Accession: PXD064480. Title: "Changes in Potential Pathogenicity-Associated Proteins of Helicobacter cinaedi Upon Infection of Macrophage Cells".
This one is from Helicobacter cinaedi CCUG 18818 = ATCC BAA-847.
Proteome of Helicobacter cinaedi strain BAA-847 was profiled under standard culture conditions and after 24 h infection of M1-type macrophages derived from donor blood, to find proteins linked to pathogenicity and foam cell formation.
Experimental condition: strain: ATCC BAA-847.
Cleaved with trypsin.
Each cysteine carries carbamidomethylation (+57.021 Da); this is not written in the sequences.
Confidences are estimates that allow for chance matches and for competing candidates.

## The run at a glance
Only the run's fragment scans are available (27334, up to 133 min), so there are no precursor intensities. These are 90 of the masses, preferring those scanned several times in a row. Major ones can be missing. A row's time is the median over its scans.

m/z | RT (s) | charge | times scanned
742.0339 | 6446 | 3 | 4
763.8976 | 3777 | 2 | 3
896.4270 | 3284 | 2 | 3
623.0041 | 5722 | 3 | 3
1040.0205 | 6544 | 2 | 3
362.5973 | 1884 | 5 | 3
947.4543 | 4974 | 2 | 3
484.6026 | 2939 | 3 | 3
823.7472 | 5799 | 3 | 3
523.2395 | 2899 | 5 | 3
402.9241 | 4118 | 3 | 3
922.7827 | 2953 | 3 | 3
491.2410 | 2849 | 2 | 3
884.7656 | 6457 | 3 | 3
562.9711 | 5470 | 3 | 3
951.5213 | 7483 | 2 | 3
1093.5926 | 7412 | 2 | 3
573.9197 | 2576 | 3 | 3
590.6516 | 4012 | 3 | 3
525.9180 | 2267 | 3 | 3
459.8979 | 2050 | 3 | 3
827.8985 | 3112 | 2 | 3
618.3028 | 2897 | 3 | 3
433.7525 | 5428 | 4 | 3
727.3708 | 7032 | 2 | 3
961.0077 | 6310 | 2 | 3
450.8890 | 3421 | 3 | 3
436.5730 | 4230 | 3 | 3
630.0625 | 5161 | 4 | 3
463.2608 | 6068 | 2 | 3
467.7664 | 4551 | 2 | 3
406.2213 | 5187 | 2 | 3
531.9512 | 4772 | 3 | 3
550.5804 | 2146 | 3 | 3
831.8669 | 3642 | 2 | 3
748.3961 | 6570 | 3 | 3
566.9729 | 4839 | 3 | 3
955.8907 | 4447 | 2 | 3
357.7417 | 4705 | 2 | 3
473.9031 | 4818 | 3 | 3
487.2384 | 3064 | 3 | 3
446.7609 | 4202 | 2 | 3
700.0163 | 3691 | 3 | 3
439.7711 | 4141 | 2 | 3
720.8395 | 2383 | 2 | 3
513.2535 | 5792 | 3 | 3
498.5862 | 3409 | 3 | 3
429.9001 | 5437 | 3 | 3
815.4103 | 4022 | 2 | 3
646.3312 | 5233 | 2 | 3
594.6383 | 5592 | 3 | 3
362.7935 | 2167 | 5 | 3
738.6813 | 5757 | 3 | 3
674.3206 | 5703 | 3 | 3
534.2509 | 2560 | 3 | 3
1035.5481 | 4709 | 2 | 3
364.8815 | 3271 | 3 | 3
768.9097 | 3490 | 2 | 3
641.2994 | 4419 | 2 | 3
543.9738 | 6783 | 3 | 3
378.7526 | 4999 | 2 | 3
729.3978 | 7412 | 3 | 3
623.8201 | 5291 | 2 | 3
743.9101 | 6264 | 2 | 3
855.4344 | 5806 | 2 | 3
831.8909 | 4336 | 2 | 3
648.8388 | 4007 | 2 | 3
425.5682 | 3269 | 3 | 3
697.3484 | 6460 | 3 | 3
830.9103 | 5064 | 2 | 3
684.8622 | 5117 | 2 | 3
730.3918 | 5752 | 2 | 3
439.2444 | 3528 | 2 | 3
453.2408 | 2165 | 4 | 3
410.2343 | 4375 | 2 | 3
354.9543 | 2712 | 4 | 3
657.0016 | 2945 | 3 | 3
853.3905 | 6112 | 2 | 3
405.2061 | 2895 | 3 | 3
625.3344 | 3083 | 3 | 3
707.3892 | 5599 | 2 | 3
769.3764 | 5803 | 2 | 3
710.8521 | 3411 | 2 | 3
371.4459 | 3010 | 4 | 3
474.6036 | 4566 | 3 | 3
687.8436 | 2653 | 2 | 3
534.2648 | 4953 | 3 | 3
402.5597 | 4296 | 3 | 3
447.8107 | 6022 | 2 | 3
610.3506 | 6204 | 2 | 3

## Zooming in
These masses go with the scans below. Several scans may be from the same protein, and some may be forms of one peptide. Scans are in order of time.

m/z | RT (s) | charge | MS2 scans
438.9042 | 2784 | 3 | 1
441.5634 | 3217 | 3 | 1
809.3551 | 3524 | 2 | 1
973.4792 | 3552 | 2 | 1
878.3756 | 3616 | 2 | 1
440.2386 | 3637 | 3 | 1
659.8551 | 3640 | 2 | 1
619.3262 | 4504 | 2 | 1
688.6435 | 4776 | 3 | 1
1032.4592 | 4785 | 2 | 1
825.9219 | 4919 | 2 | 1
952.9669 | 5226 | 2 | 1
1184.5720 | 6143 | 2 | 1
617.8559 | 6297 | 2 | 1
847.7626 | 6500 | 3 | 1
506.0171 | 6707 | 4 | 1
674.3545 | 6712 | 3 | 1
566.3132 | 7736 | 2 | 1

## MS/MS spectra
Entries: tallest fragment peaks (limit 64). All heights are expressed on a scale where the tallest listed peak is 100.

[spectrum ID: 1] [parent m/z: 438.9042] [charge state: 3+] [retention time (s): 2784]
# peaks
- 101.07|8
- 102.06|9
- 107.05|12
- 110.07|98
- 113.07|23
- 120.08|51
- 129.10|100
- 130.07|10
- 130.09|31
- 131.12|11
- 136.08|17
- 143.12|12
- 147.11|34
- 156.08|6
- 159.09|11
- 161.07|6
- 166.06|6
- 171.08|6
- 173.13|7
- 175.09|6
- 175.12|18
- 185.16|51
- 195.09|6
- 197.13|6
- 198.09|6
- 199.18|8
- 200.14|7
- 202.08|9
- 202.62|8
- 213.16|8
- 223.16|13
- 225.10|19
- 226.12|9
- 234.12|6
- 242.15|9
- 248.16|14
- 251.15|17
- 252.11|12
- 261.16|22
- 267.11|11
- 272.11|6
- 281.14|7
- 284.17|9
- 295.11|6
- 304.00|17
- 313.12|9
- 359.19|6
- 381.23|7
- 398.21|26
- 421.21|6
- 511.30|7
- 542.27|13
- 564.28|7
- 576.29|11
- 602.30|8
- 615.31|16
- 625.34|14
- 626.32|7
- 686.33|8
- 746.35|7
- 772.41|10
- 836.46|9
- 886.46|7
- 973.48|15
Peak labels: 101.07: imm. Q | 110.07: imm. H | 120.08: imm. F | 129.10: y_1-H2O+ | 130.09: y_1-NH3+ | 147.11: y_1+ | 185.16: a_2+ | 202.08: SN internal | 213.16: b_2+ | 223.16: LH-CO internal | 242.15: LQ internal | 251.15: LH internal | 252.11: HN internal | 261.16: y_2+ | 398.21: y_3+ | 511.30: y_4+ | 542.27: y_9-H2O++ | 625.34: y_5+ | 772.41: y_6+ | 886.46: y_7+ | 973.48: y_8+
Hits: {"VLQSNFNLHNK at M+1": "90%"}

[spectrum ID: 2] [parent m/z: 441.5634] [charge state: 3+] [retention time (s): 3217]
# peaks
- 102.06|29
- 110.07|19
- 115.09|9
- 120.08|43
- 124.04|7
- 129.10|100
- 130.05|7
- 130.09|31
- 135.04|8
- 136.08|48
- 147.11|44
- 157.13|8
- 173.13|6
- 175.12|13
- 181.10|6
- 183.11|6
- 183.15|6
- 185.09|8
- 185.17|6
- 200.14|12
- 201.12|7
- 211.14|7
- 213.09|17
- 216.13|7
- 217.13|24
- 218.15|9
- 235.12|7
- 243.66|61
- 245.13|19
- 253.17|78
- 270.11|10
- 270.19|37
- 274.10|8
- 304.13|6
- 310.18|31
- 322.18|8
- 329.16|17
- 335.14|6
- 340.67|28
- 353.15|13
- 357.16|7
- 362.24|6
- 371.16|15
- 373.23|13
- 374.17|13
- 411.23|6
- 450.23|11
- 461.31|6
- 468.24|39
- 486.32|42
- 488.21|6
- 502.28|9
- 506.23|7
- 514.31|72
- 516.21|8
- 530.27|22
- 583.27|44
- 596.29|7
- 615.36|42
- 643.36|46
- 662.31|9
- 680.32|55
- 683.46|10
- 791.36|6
Peak labels: 102.06: imm. E | 120.08: imm. F | 129.10: y_1-H2O+ | 130.09: y_1-NH3+ | 136.08: imm. Y | 147.11: y_1+ | 175.12: b_3-H2O++ | 185.09: PD-CO internal | 213.09: PD internal | 217.13: PF-CO internal | 245.13: PF internal | 253.17: b_2-NH3+ | 270.11: PDG internal | 270.19: b_2+ | 274.10: DGT internal | 310.18: y_2+ | 322.18: b_5++ | 340.67: y_6++ | 371.16: PDGT internal | 374.17: PFE internal | 411.23: y_3+ | 450.23: y_4-H2O+ | 468.24: y_4+ | 486.32: a_4+ | 514.31: b_4+ | 530.27: RPFE internal | 583.27: y_5+ | 596.29: y_10-H2O++ | 615.36: a_5+ | 643.36: b_5+ | 662.31: y_6-H2O+ | 680.32: y_6+ | 791.36: y_7-H2O+
Hits: {"IRPFEPDGTYK": "99%"}

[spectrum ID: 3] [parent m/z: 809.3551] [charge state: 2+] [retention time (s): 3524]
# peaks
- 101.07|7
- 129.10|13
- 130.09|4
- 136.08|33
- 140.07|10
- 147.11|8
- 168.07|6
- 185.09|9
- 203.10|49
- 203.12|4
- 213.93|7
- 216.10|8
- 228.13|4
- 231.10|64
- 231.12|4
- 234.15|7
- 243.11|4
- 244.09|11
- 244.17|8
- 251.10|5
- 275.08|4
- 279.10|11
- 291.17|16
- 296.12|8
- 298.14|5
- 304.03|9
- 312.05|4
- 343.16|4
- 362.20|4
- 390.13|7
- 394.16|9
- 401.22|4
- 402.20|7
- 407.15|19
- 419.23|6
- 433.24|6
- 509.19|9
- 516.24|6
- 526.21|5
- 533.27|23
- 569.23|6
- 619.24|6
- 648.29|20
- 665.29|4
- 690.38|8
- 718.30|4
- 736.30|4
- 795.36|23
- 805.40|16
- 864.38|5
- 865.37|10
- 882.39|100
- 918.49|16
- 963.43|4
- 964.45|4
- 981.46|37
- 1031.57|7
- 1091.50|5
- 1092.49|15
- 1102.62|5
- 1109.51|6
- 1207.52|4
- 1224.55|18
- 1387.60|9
Peak labels: 101.07: imm. Q | 129.10: y_1-H2O+ | 130.09: y_1-NH3+ | 136.08: imm. Y | 147.11: y_1+ | 203.10: a_2+ | 216.10: DQ-CO internal | 228.13: QV internal | 231.10: b_2+ | 234.15: y_2+ | 243.11: NQ internal | 244.09: DQ internal | 251.10: YD-CO internal | 279.10: YD internal | 291.17: y_3+ | 343.16: DQV internal | 394.16: b_3+ | 401.22: y_4-H2O+ | 402.20: y_4-NH3+ | 407.15: YDQ internal | 419.23: y_4+ | 509.19: b_4+ | 516.24: y_5-NH3+ | 533.27: y_5+ | 619.24: b_5-H2O+ | 648.29: y_6+ | 718.30: b_6-H2O+ | 736.30: b_6+ | 795.36: y_7+ | 864.38: y_8-H2O+ | 865.37: y_8-NH3+ | 882.39: y_8+ | 964.45: y_9-NH3+ | 981.46: y_9+ | 1091.50: y_10-H2O+ | 1092.49: y_10-NH3+ | 1109.51: y_10+ | 1207.52: y_11-NH3+ | 1224.55: y_11+ | 1387.60: y_12+
Hits: {"TEYDQVSFDNQGSK": "99%"}

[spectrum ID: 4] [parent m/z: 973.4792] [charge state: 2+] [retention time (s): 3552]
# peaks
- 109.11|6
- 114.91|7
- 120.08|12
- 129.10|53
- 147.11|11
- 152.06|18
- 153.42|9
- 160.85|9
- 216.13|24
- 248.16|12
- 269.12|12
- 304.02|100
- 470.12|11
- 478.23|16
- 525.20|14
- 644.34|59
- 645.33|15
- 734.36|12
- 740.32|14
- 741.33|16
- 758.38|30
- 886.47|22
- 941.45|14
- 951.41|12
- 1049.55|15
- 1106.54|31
Peak labels: 120.08: imm. F | 129.10: y_1-H2O+ | 147.11: y_1+ | 216.13: b_2+ | 248.16: y_2+ | 478.23: b_4+ | 525.20: FDFD internal | 644.34: y_6+ | 734.36: y_13++ | 740.32: b_6+ | 741.33: b_6+ isotope | 758.38: y_7+ | 886.47: y_8+ | 1049.55: y_9+ | 1106.54: y_10+
Hits: {"SKFDFDVGYKNPNNATK at M+1": "99%"}

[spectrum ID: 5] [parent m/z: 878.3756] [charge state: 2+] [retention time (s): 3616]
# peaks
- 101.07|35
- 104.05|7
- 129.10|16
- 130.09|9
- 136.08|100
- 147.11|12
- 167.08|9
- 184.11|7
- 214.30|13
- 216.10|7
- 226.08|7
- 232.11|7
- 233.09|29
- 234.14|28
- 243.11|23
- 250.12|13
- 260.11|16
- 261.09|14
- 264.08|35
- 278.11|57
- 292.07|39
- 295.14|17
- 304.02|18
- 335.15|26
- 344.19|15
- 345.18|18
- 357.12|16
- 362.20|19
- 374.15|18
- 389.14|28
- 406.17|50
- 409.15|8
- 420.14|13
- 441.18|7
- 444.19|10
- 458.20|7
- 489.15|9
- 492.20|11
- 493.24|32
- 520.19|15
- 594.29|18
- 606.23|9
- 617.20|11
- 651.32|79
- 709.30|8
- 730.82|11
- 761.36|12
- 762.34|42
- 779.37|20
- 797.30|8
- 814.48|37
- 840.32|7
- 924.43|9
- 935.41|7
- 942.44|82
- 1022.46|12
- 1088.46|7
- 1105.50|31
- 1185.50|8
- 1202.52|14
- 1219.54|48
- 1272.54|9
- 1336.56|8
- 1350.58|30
Peak labels: 101.07: imm. Q | 104.05: imm. M | 129.10: y_1-H2O+ | 130.09: y_1-NH3+ | 136.08: imm. Y | 147.11: y_1+ | 216.10: QS internal | 234.14: y_2+ | 243.11: NQ internal | 250.12: a_2+ | 260.11: b_2-H2O+ | 261.09: b_2-NH3+ | 278.11: b_2+ | 344.19: y_3-H2O+ | 345.18: y_3-NH3+ | 362.20: y_3+ | 374.15: NQM internal | 389.14: b_3-NH3+ | 406.17: b_3+ | 409.15: MNY internal | 441.18: NYY internal | 493.24: y_4+ | 520.19: b_4-NH3+ | 594.29: y_5+ | 651.32: y_6+ | 730.82: y_12-H2O++ | 761.36: y_7-H2O+ | 762.34: y_7-NH3+ | 779.37: y_7+ | 797.30: b_6-NH3+ | 924.43: y_8-H2O+ | 942.44: y_8+ | 1088.46: y_9-NH3+ | 1105.50: y_9+ | 1202.52: y_10-NH3+ | 1219.54: y_10+ | 1350.58: y_11+
Hits: {"YNQMNYYQGTMQSK": "99%"}

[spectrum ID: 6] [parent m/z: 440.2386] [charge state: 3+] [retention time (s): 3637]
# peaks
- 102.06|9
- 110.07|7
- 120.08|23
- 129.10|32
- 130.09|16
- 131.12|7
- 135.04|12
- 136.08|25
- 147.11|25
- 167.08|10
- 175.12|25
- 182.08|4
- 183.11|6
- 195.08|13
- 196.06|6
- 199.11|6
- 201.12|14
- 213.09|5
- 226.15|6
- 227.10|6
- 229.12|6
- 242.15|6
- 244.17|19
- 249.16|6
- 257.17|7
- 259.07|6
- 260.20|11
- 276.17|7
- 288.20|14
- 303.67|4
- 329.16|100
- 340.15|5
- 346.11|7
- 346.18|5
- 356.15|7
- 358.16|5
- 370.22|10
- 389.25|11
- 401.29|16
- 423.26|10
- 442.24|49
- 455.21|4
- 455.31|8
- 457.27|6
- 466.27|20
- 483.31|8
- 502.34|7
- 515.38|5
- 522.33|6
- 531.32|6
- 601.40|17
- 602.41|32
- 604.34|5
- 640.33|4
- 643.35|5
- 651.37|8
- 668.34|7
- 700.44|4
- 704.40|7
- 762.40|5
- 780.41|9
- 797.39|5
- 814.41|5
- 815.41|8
Peak labels: 102.06: imm. E | 129.10: y_1-H2O+ | 130.09: y_1-NH3+ | 136.08: imm. Y | 147.11: y_1+ | 260.20: y_2+ | 329.16: b_3+ | 340.15: EEV-H2O internal | 356.15: PEE internal | 358.16: EEV internal | 423.26: y_3+ | 442.24: b_4+ | 455.21: DIPE internal | 522.33: y_4+ | 651.37: y_5+ | 668.34: b_6+ | 762.40: y_6-H2O+ | 780.41: y_6+ | 797.39: b_7+
Hits: {"RGDIPEEVYIK": "99%"}

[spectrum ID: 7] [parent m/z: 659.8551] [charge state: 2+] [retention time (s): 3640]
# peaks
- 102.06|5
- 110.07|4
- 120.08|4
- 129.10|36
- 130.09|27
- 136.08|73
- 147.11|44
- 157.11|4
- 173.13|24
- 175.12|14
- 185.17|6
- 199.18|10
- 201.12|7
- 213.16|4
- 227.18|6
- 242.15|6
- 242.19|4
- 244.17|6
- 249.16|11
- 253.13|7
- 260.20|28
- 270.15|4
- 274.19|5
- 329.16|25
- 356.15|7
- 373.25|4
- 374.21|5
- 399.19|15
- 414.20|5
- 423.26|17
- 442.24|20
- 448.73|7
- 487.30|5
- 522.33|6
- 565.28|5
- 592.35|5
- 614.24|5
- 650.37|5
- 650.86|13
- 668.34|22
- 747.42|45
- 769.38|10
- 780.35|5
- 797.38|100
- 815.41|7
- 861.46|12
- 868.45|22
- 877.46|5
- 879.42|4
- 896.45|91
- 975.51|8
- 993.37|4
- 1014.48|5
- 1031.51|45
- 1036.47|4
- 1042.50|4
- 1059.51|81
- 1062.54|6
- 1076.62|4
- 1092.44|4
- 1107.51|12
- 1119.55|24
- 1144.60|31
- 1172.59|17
The same neutral mass as scan 6, in a different charge state and at about the same time. Recurring here: that scan's b_3+, b_4+, b_6+, b_7+, y_1+, y_2+, y_3+ and y_4+.
Peak labels: 102.06: imm. E | 129.10: y_1-H2O+ | 130.09: y_1-NH3+ | 136.08: imm. Y | 147.11: y_1+ | 242.19: y_2-H2O+ | 260.20: y_2+ | 270.15: b_5++ | 329.16: b_3+ | 399.19: b_7++ | 423.26: y_3+ | 442.24: b_4+ | 448.73: b_8++ | 522.33: y_4+ | 668.34: b_6+ | 769.38: a_7+ | 780.35: b_7-NH3+ | 797.38: b_7+ | 868.45: a_8+ | 877.46: y_7+ | 879.42: b_8-NH3+ | 896.45: b_8+ | 1031.51: a_9+ | 1059.51: b_9+ | 1144.60: a_10+ | 1172.59: b_10+
Hits: {"RGDIPEEVYIK": "99%"}
Likely co-fragmented peptide: SLGSNNPYNVVR/2 at m/z 660.34, with 175.12: y_1+ | 201.12: b_2+ | 274.19: y_2+ | 373.25: y_3+ | 487.30: y_4+ | 650.37: y_5+ | 747.42: y_6+ | 861.46: y_7+ | 1062.54: y_9+ | 1119.55: y_10+

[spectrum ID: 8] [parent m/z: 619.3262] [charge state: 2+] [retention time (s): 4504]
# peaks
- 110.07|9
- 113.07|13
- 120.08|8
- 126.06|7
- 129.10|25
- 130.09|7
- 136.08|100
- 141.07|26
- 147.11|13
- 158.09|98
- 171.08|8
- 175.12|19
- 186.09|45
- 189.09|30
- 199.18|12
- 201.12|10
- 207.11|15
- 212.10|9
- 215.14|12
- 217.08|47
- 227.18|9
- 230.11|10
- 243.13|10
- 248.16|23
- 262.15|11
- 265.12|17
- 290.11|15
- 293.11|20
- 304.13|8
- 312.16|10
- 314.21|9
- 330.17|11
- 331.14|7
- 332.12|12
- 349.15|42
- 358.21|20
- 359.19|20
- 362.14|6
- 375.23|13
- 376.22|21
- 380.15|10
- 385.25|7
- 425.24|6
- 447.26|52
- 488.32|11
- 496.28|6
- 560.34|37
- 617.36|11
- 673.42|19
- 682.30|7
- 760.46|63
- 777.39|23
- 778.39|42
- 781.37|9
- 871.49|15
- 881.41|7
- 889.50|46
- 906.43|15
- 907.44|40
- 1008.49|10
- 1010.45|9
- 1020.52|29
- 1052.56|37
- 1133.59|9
Peak labels: 129.10: y_1-H2O+ | 130.09: y_1-NH3+ | 136.08: imm. Y | 147.11: y_1+ | 158.09: a_2+ | 186.09: b_2+ | 199.18: LL-CO internal | 201.12: SL internal | 212.10: QT-H2O internal | 227.18: LL internal | 230.11: QT internal | 248.16: y_2+ | 265.12: YE-CO internal | 293.11: YE internal | 314.21: SLL internal | 332.12: b_3-NH3+ | 349.15: b_3+ | 358.21: y_3-H2O+ | 359.19: y_3-NH3+ | 362.14: YES-H2O internal | 376.22: y_3+ | 380.15: YES internal | 385.25: SLLA internal | 447.26: y_4+ | 560.34: y_5+ | 673.42: y_6+ | 760.46: y_7+ | 871.49: y_8-H2O+ | 889.50: y_8+ | 1052.56: y_9+
Hits: {"NAYESLLAQTK": "99%"}
Likely co-fragmented peptide: SELECEILSR/2 at m/z 618.30, with 175.12: y_1+ | 217.08: b_2+ | 262.15: y_2+ | 330.17: b_3+ | 375.23: y_3+ | 488.32: y_4+ | 617.36: y_5+ | 777.39: y_6+ | 906.43: y_7+

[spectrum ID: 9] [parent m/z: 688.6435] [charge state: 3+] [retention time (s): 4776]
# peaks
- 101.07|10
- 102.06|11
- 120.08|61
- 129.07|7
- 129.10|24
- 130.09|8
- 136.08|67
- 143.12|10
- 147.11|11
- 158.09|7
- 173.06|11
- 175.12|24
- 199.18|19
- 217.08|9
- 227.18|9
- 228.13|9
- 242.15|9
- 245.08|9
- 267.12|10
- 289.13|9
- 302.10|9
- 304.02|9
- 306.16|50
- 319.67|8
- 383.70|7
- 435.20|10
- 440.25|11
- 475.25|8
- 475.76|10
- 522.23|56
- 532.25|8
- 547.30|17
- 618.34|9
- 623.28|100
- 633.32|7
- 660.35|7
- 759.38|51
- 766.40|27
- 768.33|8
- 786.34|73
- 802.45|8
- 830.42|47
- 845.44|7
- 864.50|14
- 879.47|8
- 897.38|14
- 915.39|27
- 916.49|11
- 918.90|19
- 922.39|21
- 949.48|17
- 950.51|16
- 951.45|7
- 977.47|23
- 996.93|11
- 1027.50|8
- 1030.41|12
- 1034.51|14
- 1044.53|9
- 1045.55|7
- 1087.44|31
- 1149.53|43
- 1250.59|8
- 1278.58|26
Peak labels: 101.07: a_2+ | 102.06: imm. E | 120.08: imm. F | 129.07: b_2+ | 136.08: imm. Y | 158.09: y_1-NH3+ | 173.06: GD internal | 175.12: y_1+ | 217.08: SE internal | 228.13: b_3+ | 245.08: DE internal | 289.13: y_2-NH3+ | 302.10: GDE internal | 306.16: y_2+ | 435.20: y_3+ | 522.23: y_4+ | 532.25: YRPD internal | 547.30: b_5+ | 623.28: y_5+ | 759.38: b_7+ | 768.33: y_6-H2O+ | 786.34: y_6+ | 830.42: b_8+ | 897.38: y_7-H2O+ | 915.39: y_7+ | 918.90: y_15++ | 1030.41: y_8+ | 1034.51: b_10+ | 1087.44: y_9+ | 1149.53: b_11+ | 1250.59: a_12+ | 1278.58: b_12+
Hits: {"AGVYRPDAFGDEYTSEMR": "99%"}

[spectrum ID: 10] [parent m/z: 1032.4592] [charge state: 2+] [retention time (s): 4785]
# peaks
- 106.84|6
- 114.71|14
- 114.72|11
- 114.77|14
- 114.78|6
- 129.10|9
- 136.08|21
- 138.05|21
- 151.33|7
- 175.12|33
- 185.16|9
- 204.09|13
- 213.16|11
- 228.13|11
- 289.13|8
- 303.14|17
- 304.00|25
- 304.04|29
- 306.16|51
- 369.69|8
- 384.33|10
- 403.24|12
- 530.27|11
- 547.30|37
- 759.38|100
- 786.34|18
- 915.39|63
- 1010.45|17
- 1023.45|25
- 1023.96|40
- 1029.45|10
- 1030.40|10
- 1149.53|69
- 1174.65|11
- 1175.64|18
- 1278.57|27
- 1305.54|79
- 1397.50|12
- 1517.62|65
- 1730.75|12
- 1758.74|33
Same neutral mass as scan 9, at another charge and at about the same time. Recurring here: scan 9's b_5+, b_7+, b_11+, b_12+, y_1+, y_2+, y_6+ and y_7+.
Peak labels: 136.08: imm. Y | 175.12: y_1+ | 228.13: b_3+ | 289.13: y_2-NH3+ | 306.16: y_2+ | 530.27: b_5-NH3+ | 547.30: b_5+ | 759.38: b_7+ | 786.34: y_6+ | 915.39: y_7+ | 1023.45: precursor-H2O++ | 1023.96: precursor-NH3++ | 1149.53: b_11+ | 1278.57: b_12+ | 1305.54: y_11+ | 1517.62: y_13+ | 1758.74: b_16+
Hits: {"AGVYRPDAFGDEYTSEMR": "90%"}

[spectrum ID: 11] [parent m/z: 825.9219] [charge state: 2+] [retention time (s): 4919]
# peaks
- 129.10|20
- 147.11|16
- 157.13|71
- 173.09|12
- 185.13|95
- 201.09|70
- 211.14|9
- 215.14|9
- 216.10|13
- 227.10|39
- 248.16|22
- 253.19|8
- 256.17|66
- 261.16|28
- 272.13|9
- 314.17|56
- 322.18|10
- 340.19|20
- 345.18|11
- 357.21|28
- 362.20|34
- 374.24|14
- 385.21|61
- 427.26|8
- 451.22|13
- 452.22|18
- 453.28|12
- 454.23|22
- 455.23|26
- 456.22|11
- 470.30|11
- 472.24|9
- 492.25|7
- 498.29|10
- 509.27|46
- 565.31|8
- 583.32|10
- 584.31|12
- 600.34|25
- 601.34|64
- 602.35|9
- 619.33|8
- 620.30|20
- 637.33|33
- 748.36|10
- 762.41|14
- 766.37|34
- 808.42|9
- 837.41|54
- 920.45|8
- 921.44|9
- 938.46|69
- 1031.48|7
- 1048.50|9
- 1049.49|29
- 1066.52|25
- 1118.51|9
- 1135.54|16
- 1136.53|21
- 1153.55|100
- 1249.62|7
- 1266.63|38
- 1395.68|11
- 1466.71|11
Peak labels: 129.10: y_1-H2O+ | 147.11: y_1+ | 157.13: a_2+ | 173.09: TA internal | 185.13: b_2+ | 201.09: AE internal | 216.10: SQ internal | 248.16: y_2+ | 256.17: b_3+ | 314.17: LAE internal | 345.18: y_3-NH3+ | 357.21: a_4+ | 362.20: y_3+ | 385.21: b_4+ | 470.30: a_5+ | 492.25: y_4-NH3+ | 498.29: b_5+ | 509.27: y_4+ | 620.30: y_5-NH3+ | 637.33: y_5+ | 748.36: y_6-H2O+ | 766.37: y_6+ | 837.41: y_7+ | 920.45: y_8-H2O+ | 921.44: y_8-NH3+ | 938.46: y_8+ | 1048.50: y_9-H2O+ | 1049.49: y_9-NH3+ | 1066.52: y_9+ | 1135.54: y_10-H2O+ | 1136.53: y_10-NH3+ | 1153.55: y_10+ | 1266.63: y_11+ | 1395.68: y_12+ | 1466.71: y_13+
Hits: {"ALAELSQTAEQFNTK": "99%"}

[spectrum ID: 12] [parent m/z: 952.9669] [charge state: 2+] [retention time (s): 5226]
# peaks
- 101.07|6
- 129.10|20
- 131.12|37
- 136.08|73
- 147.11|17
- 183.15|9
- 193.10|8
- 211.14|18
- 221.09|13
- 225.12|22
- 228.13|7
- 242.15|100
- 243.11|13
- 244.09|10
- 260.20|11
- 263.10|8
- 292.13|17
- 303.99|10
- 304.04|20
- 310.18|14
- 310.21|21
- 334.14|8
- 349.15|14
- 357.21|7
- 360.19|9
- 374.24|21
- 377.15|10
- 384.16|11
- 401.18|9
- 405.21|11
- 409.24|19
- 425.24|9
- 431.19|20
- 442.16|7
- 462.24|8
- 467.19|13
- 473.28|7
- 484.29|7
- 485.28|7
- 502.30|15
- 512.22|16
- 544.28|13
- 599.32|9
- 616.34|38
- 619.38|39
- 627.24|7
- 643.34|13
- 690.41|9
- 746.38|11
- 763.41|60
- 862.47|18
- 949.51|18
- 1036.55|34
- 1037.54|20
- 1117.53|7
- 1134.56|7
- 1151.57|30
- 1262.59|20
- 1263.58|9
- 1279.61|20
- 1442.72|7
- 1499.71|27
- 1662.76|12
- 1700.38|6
Peak labels: 101.07: imm. Q | 129.10: y_1-H2O+ | 136.08: imm. Y | 147.11: y_1+ | 193.10: YG-CO internal | 221.09: YG internal | 225.12: b_2-NH3+ | 242.15: b_2+ | 243.11: NQ internal | 244.09: QD internal | 260.20: y_2+ | 292.13: QY internal | 349.15: QYG internal | 357.21: y_3-NH3+ | 374.24: y_3+ | 384.16: YGY internal | 405.21: b_3+ | 462.24: b_4+ | 485.28: y_4-NH3+ | 502.30: y_4+ | 512.22: QYGY internal | 599.32: y_5-NH3+ | 616.34: y_5+ | 746.38: y_6-NH3+ | 763.41: y_6+ | 862.47: y_7+ | 949.51: y_8+ | 1036.55: y_9+ | 1134.56: y_10-NH3+ | 1151.57: y_10+ | 1262.59: y_11-NH3+ | 1279.61: y_11+ | 1499.71: y_13+ | 1662.76: y_14+
Hits: {"IQYGYQDSSVFNQNLK at M+1": "99%"}

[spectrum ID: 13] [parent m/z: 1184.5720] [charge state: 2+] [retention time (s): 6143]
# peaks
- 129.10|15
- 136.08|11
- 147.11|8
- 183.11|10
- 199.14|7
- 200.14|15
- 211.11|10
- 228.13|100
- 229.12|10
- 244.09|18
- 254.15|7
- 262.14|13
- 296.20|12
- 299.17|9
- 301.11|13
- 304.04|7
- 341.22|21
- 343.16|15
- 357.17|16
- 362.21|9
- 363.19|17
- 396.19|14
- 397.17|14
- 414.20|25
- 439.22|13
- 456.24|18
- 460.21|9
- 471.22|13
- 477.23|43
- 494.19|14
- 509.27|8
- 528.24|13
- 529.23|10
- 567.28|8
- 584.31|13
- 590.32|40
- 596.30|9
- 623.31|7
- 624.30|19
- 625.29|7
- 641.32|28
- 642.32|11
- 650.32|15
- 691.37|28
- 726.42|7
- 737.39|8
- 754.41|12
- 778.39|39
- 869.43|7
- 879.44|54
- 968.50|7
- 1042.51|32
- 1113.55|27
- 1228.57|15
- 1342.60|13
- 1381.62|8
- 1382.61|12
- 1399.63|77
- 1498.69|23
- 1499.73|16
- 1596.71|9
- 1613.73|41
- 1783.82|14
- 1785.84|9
Peak labels: 129.10: y_1-H2O+ | 136.08: imm. Y | 147.11: y_1+ | 200.14: a_2+ | 211.11: b_2-NH3+ | 228.13: b_2+ | 229.12: LD internal | 244.09: DQ internal | 262.14: y_2+ | 299.17: QGI internal | 301.11: DQG internal | 341.22: b_3+ | 343.16: NLD internal | 357.17: LDQ internal | 363.19: y_3+ | 414.20: LDQG internal | 439.22: b_4-NH3+ | 456.24: b_4+ | 460.21: y_4-NH3+ | 471.22: NLDQ internal | 477.23: y_4+ | 567.28: b_5-NH3+ | 584.31: b_5+ | 590.32: y_5+ | 623.31: b_6-H2O+ | 624.30: b_6-NH3+ | 641.32: b_6+ | 691.37: y_6+ | 726.42: a_7+ | 737.39: b_7-NH3+ | 754.41: b_7+ | 778.39: y_7+ | 869.43: b_8+ | 879.44: y_8+ | 968.50: b_9+ | 1042.51: y_9+ | 1113.55: y_10+ | 1228.57: y_11+ | 1342.60: y_12+ | 1381.62: y_13-H2O+ | 1382.61: y_13-NH3+ | 1399.63: y_13+ | 1498.69: y_14+ | 1596.71: y_15-NH3+ | 1613.73: y_15+ | 1783.82: y_17+
Hits: {"INLDQGIDVGNDAYTSTLNTDK at M+1": "99%"}

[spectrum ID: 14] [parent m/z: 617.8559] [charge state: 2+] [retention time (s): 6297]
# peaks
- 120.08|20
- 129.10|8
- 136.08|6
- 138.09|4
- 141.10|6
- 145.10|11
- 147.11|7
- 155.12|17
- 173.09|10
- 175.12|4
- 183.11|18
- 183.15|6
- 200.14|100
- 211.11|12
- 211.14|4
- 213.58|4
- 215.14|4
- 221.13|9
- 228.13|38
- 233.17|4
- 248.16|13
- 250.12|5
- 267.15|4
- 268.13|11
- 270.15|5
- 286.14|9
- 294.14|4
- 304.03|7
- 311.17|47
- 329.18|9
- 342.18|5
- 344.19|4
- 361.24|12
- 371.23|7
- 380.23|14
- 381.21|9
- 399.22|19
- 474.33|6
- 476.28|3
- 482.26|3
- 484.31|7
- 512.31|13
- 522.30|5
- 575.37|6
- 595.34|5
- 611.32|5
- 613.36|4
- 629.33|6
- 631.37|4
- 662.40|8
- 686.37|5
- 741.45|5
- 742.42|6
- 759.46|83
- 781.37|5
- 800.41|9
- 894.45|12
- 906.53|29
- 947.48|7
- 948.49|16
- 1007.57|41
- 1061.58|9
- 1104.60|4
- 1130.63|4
Peak labels: 120.08: imm. F | 129.10: y_1-H2O+ | 147.11: y_1+ | 200.14: a_2+ | 211.11: b_2-NH3+ | 215.14: LT internal | 228.13: b_2+ | 248.16: y_2+ | 268.13: PST-H2O internal | 286.14: PST internal | 311.17: b_3-H2O+ | 329.18: b_3+ | 361.24: y_3+ | 371.23: y_7-H2O++ | 380.23: y_7++ | 399.22: PSTL internal | 474.33: y_4+ | 512.31: PSTLL internal | 575.37: y_5+ | 613.36: PSTLLT internal | 662.40: y_6+ | 741.45: y_7-H2O+ | 759.46: y_7+ | 906.53: y_8+ | 1007.57: y_9+
Hits: {"NLTFPSTLLTK": "99%"}

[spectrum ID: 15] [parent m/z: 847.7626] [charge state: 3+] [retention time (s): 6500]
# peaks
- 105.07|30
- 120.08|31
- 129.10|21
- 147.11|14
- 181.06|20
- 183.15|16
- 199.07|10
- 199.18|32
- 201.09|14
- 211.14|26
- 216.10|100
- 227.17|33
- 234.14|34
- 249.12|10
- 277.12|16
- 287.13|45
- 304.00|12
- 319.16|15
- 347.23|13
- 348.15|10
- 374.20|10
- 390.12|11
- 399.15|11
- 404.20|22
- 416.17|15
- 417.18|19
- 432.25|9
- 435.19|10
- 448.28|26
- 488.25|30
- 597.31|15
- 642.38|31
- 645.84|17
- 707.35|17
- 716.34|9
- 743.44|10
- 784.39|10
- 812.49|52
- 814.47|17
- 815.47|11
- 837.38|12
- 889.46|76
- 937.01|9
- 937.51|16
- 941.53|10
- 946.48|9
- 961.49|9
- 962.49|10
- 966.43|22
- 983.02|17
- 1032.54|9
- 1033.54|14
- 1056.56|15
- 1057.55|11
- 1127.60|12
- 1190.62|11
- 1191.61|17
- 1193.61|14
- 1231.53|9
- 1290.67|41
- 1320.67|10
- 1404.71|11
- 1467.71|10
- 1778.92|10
Peak labels: 120.08: imm. F | 129.10: y_1-H2O+ | 147.11: y_1+ | 183.15: IP-CO internal | 199.07: b_2-NH3+ | 201.09: AE internal | 211.14: IP internal | 216.10: b_2+ | 234.14: y_2+ | 249.12: EF-CO internal | 277.12: EF internal | 287.13: b_3+ | 347.23: y_3+ | 348.15: AEF internal | 399.15: b_4-NH3+ | 416.17: b_4+ | 435.19: AEFS internal | 448.28: y_4+ | 488.25: PLYN internal | 597.31: y_11++ | 645.84: y_12++ | 784.39: y_14++ | 812.49: y_8+ | 889.46: y_16++ | 941.53: y_9+ | 1056.56: y_10+ | 1193.61: y_11+ | 1290.67: y_12+ | 1404.71: y_13+
Hits: {"SQAEFSIPLYNPHDEPPAVTISK at M+1": "99%"}

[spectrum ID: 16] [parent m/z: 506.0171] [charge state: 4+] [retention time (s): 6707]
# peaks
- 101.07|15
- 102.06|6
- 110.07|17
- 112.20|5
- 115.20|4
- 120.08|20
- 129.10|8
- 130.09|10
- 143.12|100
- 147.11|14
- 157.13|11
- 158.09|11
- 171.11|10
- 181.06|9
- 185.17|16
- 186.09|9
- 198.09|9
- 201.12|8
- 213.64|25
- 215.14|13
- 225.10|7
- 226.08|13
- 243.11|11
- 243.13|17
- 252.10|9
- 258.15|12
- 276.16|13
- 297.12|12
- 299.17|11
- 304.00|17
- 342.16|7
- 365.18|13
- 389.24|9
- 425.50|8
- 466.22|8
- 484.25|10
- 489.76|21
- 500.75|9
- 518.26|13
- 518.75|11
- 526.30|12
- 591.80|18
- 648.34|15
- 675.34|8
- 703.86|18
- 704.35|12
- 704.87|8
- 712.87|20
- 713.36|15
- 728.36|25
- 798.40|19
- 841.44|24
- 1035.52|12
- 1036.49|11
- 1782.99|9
Peak labels: 101.07: imm. Q | 102.06: imm. E | 110.07: imm. H | 120.08: imm. F | 129.10: y_1-H2O+ | 130.09: y_1-NH3+ | 143.12: a_2+ | 147.11: y_1+ | 158.09: NA-CO internal | 171.11: b_2+ | 186.09: NA internal | 201.12: LS internal | 215.14: IE-CO internal | 243.11: QN internal | 243.13: IE internal | 258.15: y_2-H2O+ | 276.16: y_2+ | 299.17: b_3+ | 342.16: FGH internal | 389.24: y_3+ | 484.25: b_5+ | 489.76: y_8++ | 518.26: y_9++ | 526.30: y_4+ | 591.80: y_10++ | 648.34: y_11++ | 703.86: y_12-H2O++ | 704.35: y_12-NH3++ | 712.87: y_12++ | 728.36: y_6+ | 841.44: y_7+ | 1035.52: y_9+
Hits: {"GIQNAIELFGHLSDHIEK": "99%"}

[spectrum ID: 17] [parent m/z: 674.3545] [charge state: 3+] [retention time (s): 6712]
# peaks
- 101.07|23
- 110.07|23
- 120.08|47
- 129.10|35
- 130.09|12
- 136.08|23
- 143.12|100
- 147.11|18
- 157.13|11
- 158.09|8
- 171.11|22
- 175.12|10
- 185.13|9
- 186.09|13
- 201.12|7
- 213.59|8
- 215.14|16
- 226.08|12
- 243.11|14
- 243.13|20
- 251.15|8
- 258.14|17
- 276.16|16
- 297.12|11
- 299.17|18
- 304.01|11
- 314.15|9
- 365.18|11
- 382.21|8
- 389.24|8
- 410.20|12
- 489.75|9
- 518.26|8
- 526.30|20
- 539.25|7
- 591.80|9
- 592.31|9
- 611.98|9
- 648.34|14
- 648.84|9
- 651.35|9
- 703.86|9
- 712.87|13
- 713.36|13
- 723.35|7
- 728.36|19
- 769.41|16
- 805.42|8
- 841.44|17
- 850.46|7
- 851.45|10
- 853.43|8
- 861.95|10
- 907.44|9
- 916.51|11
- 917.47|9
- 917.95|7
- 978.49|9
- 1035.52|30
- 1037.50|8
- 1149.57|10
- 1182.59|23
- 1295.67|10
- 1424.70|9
Same neutral mass as scan 16, in a different charge state and at about the same time. Shared peaks include scan 16's y_6+, y_7+, y_8++, y_9+, y_9++, y_10++, y_11++ and y_12++.
Peak labels: 101.07: imm. Q | 110.07: imm. H | 120.08: imm. F | 129.10: y_1-H2O+ | 130.09: y_1-NH3+ | 143.12: a_2+ | 147.11: y_1+ | 157.13: AI-CO internal | 158.09: NA-CO internal | 171.11: b_2+ | 185.13: AI internal | 186.09: NA internal | 201.12: LS internal | 215.14: IE-CO internal | 243.11: QN internal | 243.13: IE internal | 251.15: HL internal | 258.14: y_2-H2O+ | 276.16: y_2+ | 299.17: b_3+ | 314.15: QNA internal | 389.24: y_3+ | 489.75: y_8++ | 518.26: y_9++ | 526.30: y_4+ | 591.80: y_10++ | 648.34: y_11++ | 703.86: y_12-H2O++ | 712.87: y_12++ | 713.36: y_12++ isotope | 728.36: y_6+ | 769.41: y_13++ | 841.44: y_7+ | 853.43: y_15-NH3++ | 861.95: y_15++ | 917.47: y_16-NH3++ | 978.49: y_8+ | 1035.52: y_9+ | 1182.59: y_10+ | 1295.67: y_11+ | 1424.70: y_12+
Hits: {"GIQNAIELFGHLSDHIEK": "99%"}

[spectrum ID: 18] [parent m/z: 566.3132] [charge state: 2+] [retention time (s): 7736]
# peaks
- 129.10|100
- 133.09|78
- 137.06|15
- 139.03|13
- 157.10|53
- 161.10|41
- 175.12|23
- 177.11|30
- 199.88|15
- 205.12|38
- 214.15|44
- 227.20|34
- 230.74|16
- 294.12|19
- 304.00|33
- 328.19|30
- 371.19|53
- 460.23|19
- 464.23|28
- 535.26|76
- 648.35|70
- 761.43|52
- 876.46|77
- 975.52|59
Peak labels: none
Hits: no peptide assigned

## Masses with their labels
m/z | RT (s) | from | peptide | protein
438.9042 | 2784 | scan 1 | VLQSNFNLHNK at M+1 | -
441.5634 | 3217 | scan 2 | IRPFEPDGTYK | flgL
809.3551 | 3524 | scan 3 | TEYDQVSFDNQGSK | flgL
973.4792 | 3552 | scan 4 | SKFDFDVGYKNPNNATK at M+1 | flgL
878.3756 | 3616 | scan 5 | YNQMNYYQGTMQSK | flgL
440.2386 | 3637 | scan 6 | RGDIPEEVYIK | flgL
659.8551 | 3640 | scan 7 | RGDIPEEVYIK | flgL
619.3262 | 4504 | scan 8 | NAYESLLAQTK | flgL
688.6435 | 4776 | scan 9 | AGVYRPDAFGDEYTSEMR | flgL
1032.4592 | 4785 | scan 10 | AGVYRPDAFGDEYTSEMR | flgL
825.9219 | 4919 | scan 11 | ALAELSQTAEQFNTK | flgL
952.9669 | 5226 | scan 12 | IQYGYQDSSVFNQNLK at M+1 | flgL
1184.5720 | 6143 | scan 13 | INLDQGIDVGNDAYTSTLNTDK at M+1 | flgL
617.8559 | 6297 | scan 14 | NLTFPSTLLTK | flgL
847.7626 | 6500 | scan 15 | SQAEFSIPLYNPHDEPPAVTISK at M+1 | flgL
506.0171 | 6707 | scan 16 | GIQNAIELFGHLSDHIEK | flgL
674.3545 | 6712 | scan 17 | GIQNAIELFGHLSDHIEK | flgL
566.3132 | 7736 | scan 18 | no label | -

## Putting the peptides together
- Scans 2, 3, 4, 5, 6, 7, 8, 9, 10, 11, 12, 13, 14, 15, 16 and 17: 13 peptides of Flagellar hook-associated protein (flgL, A0AAI8MMU1). These scans cover residues 9-22, 36-51, 57-93, 142-152, 211-221, 259-275, 370-380, 506-519, 593-615, 658-668, 747-764 and 767-784 of its 855 residues.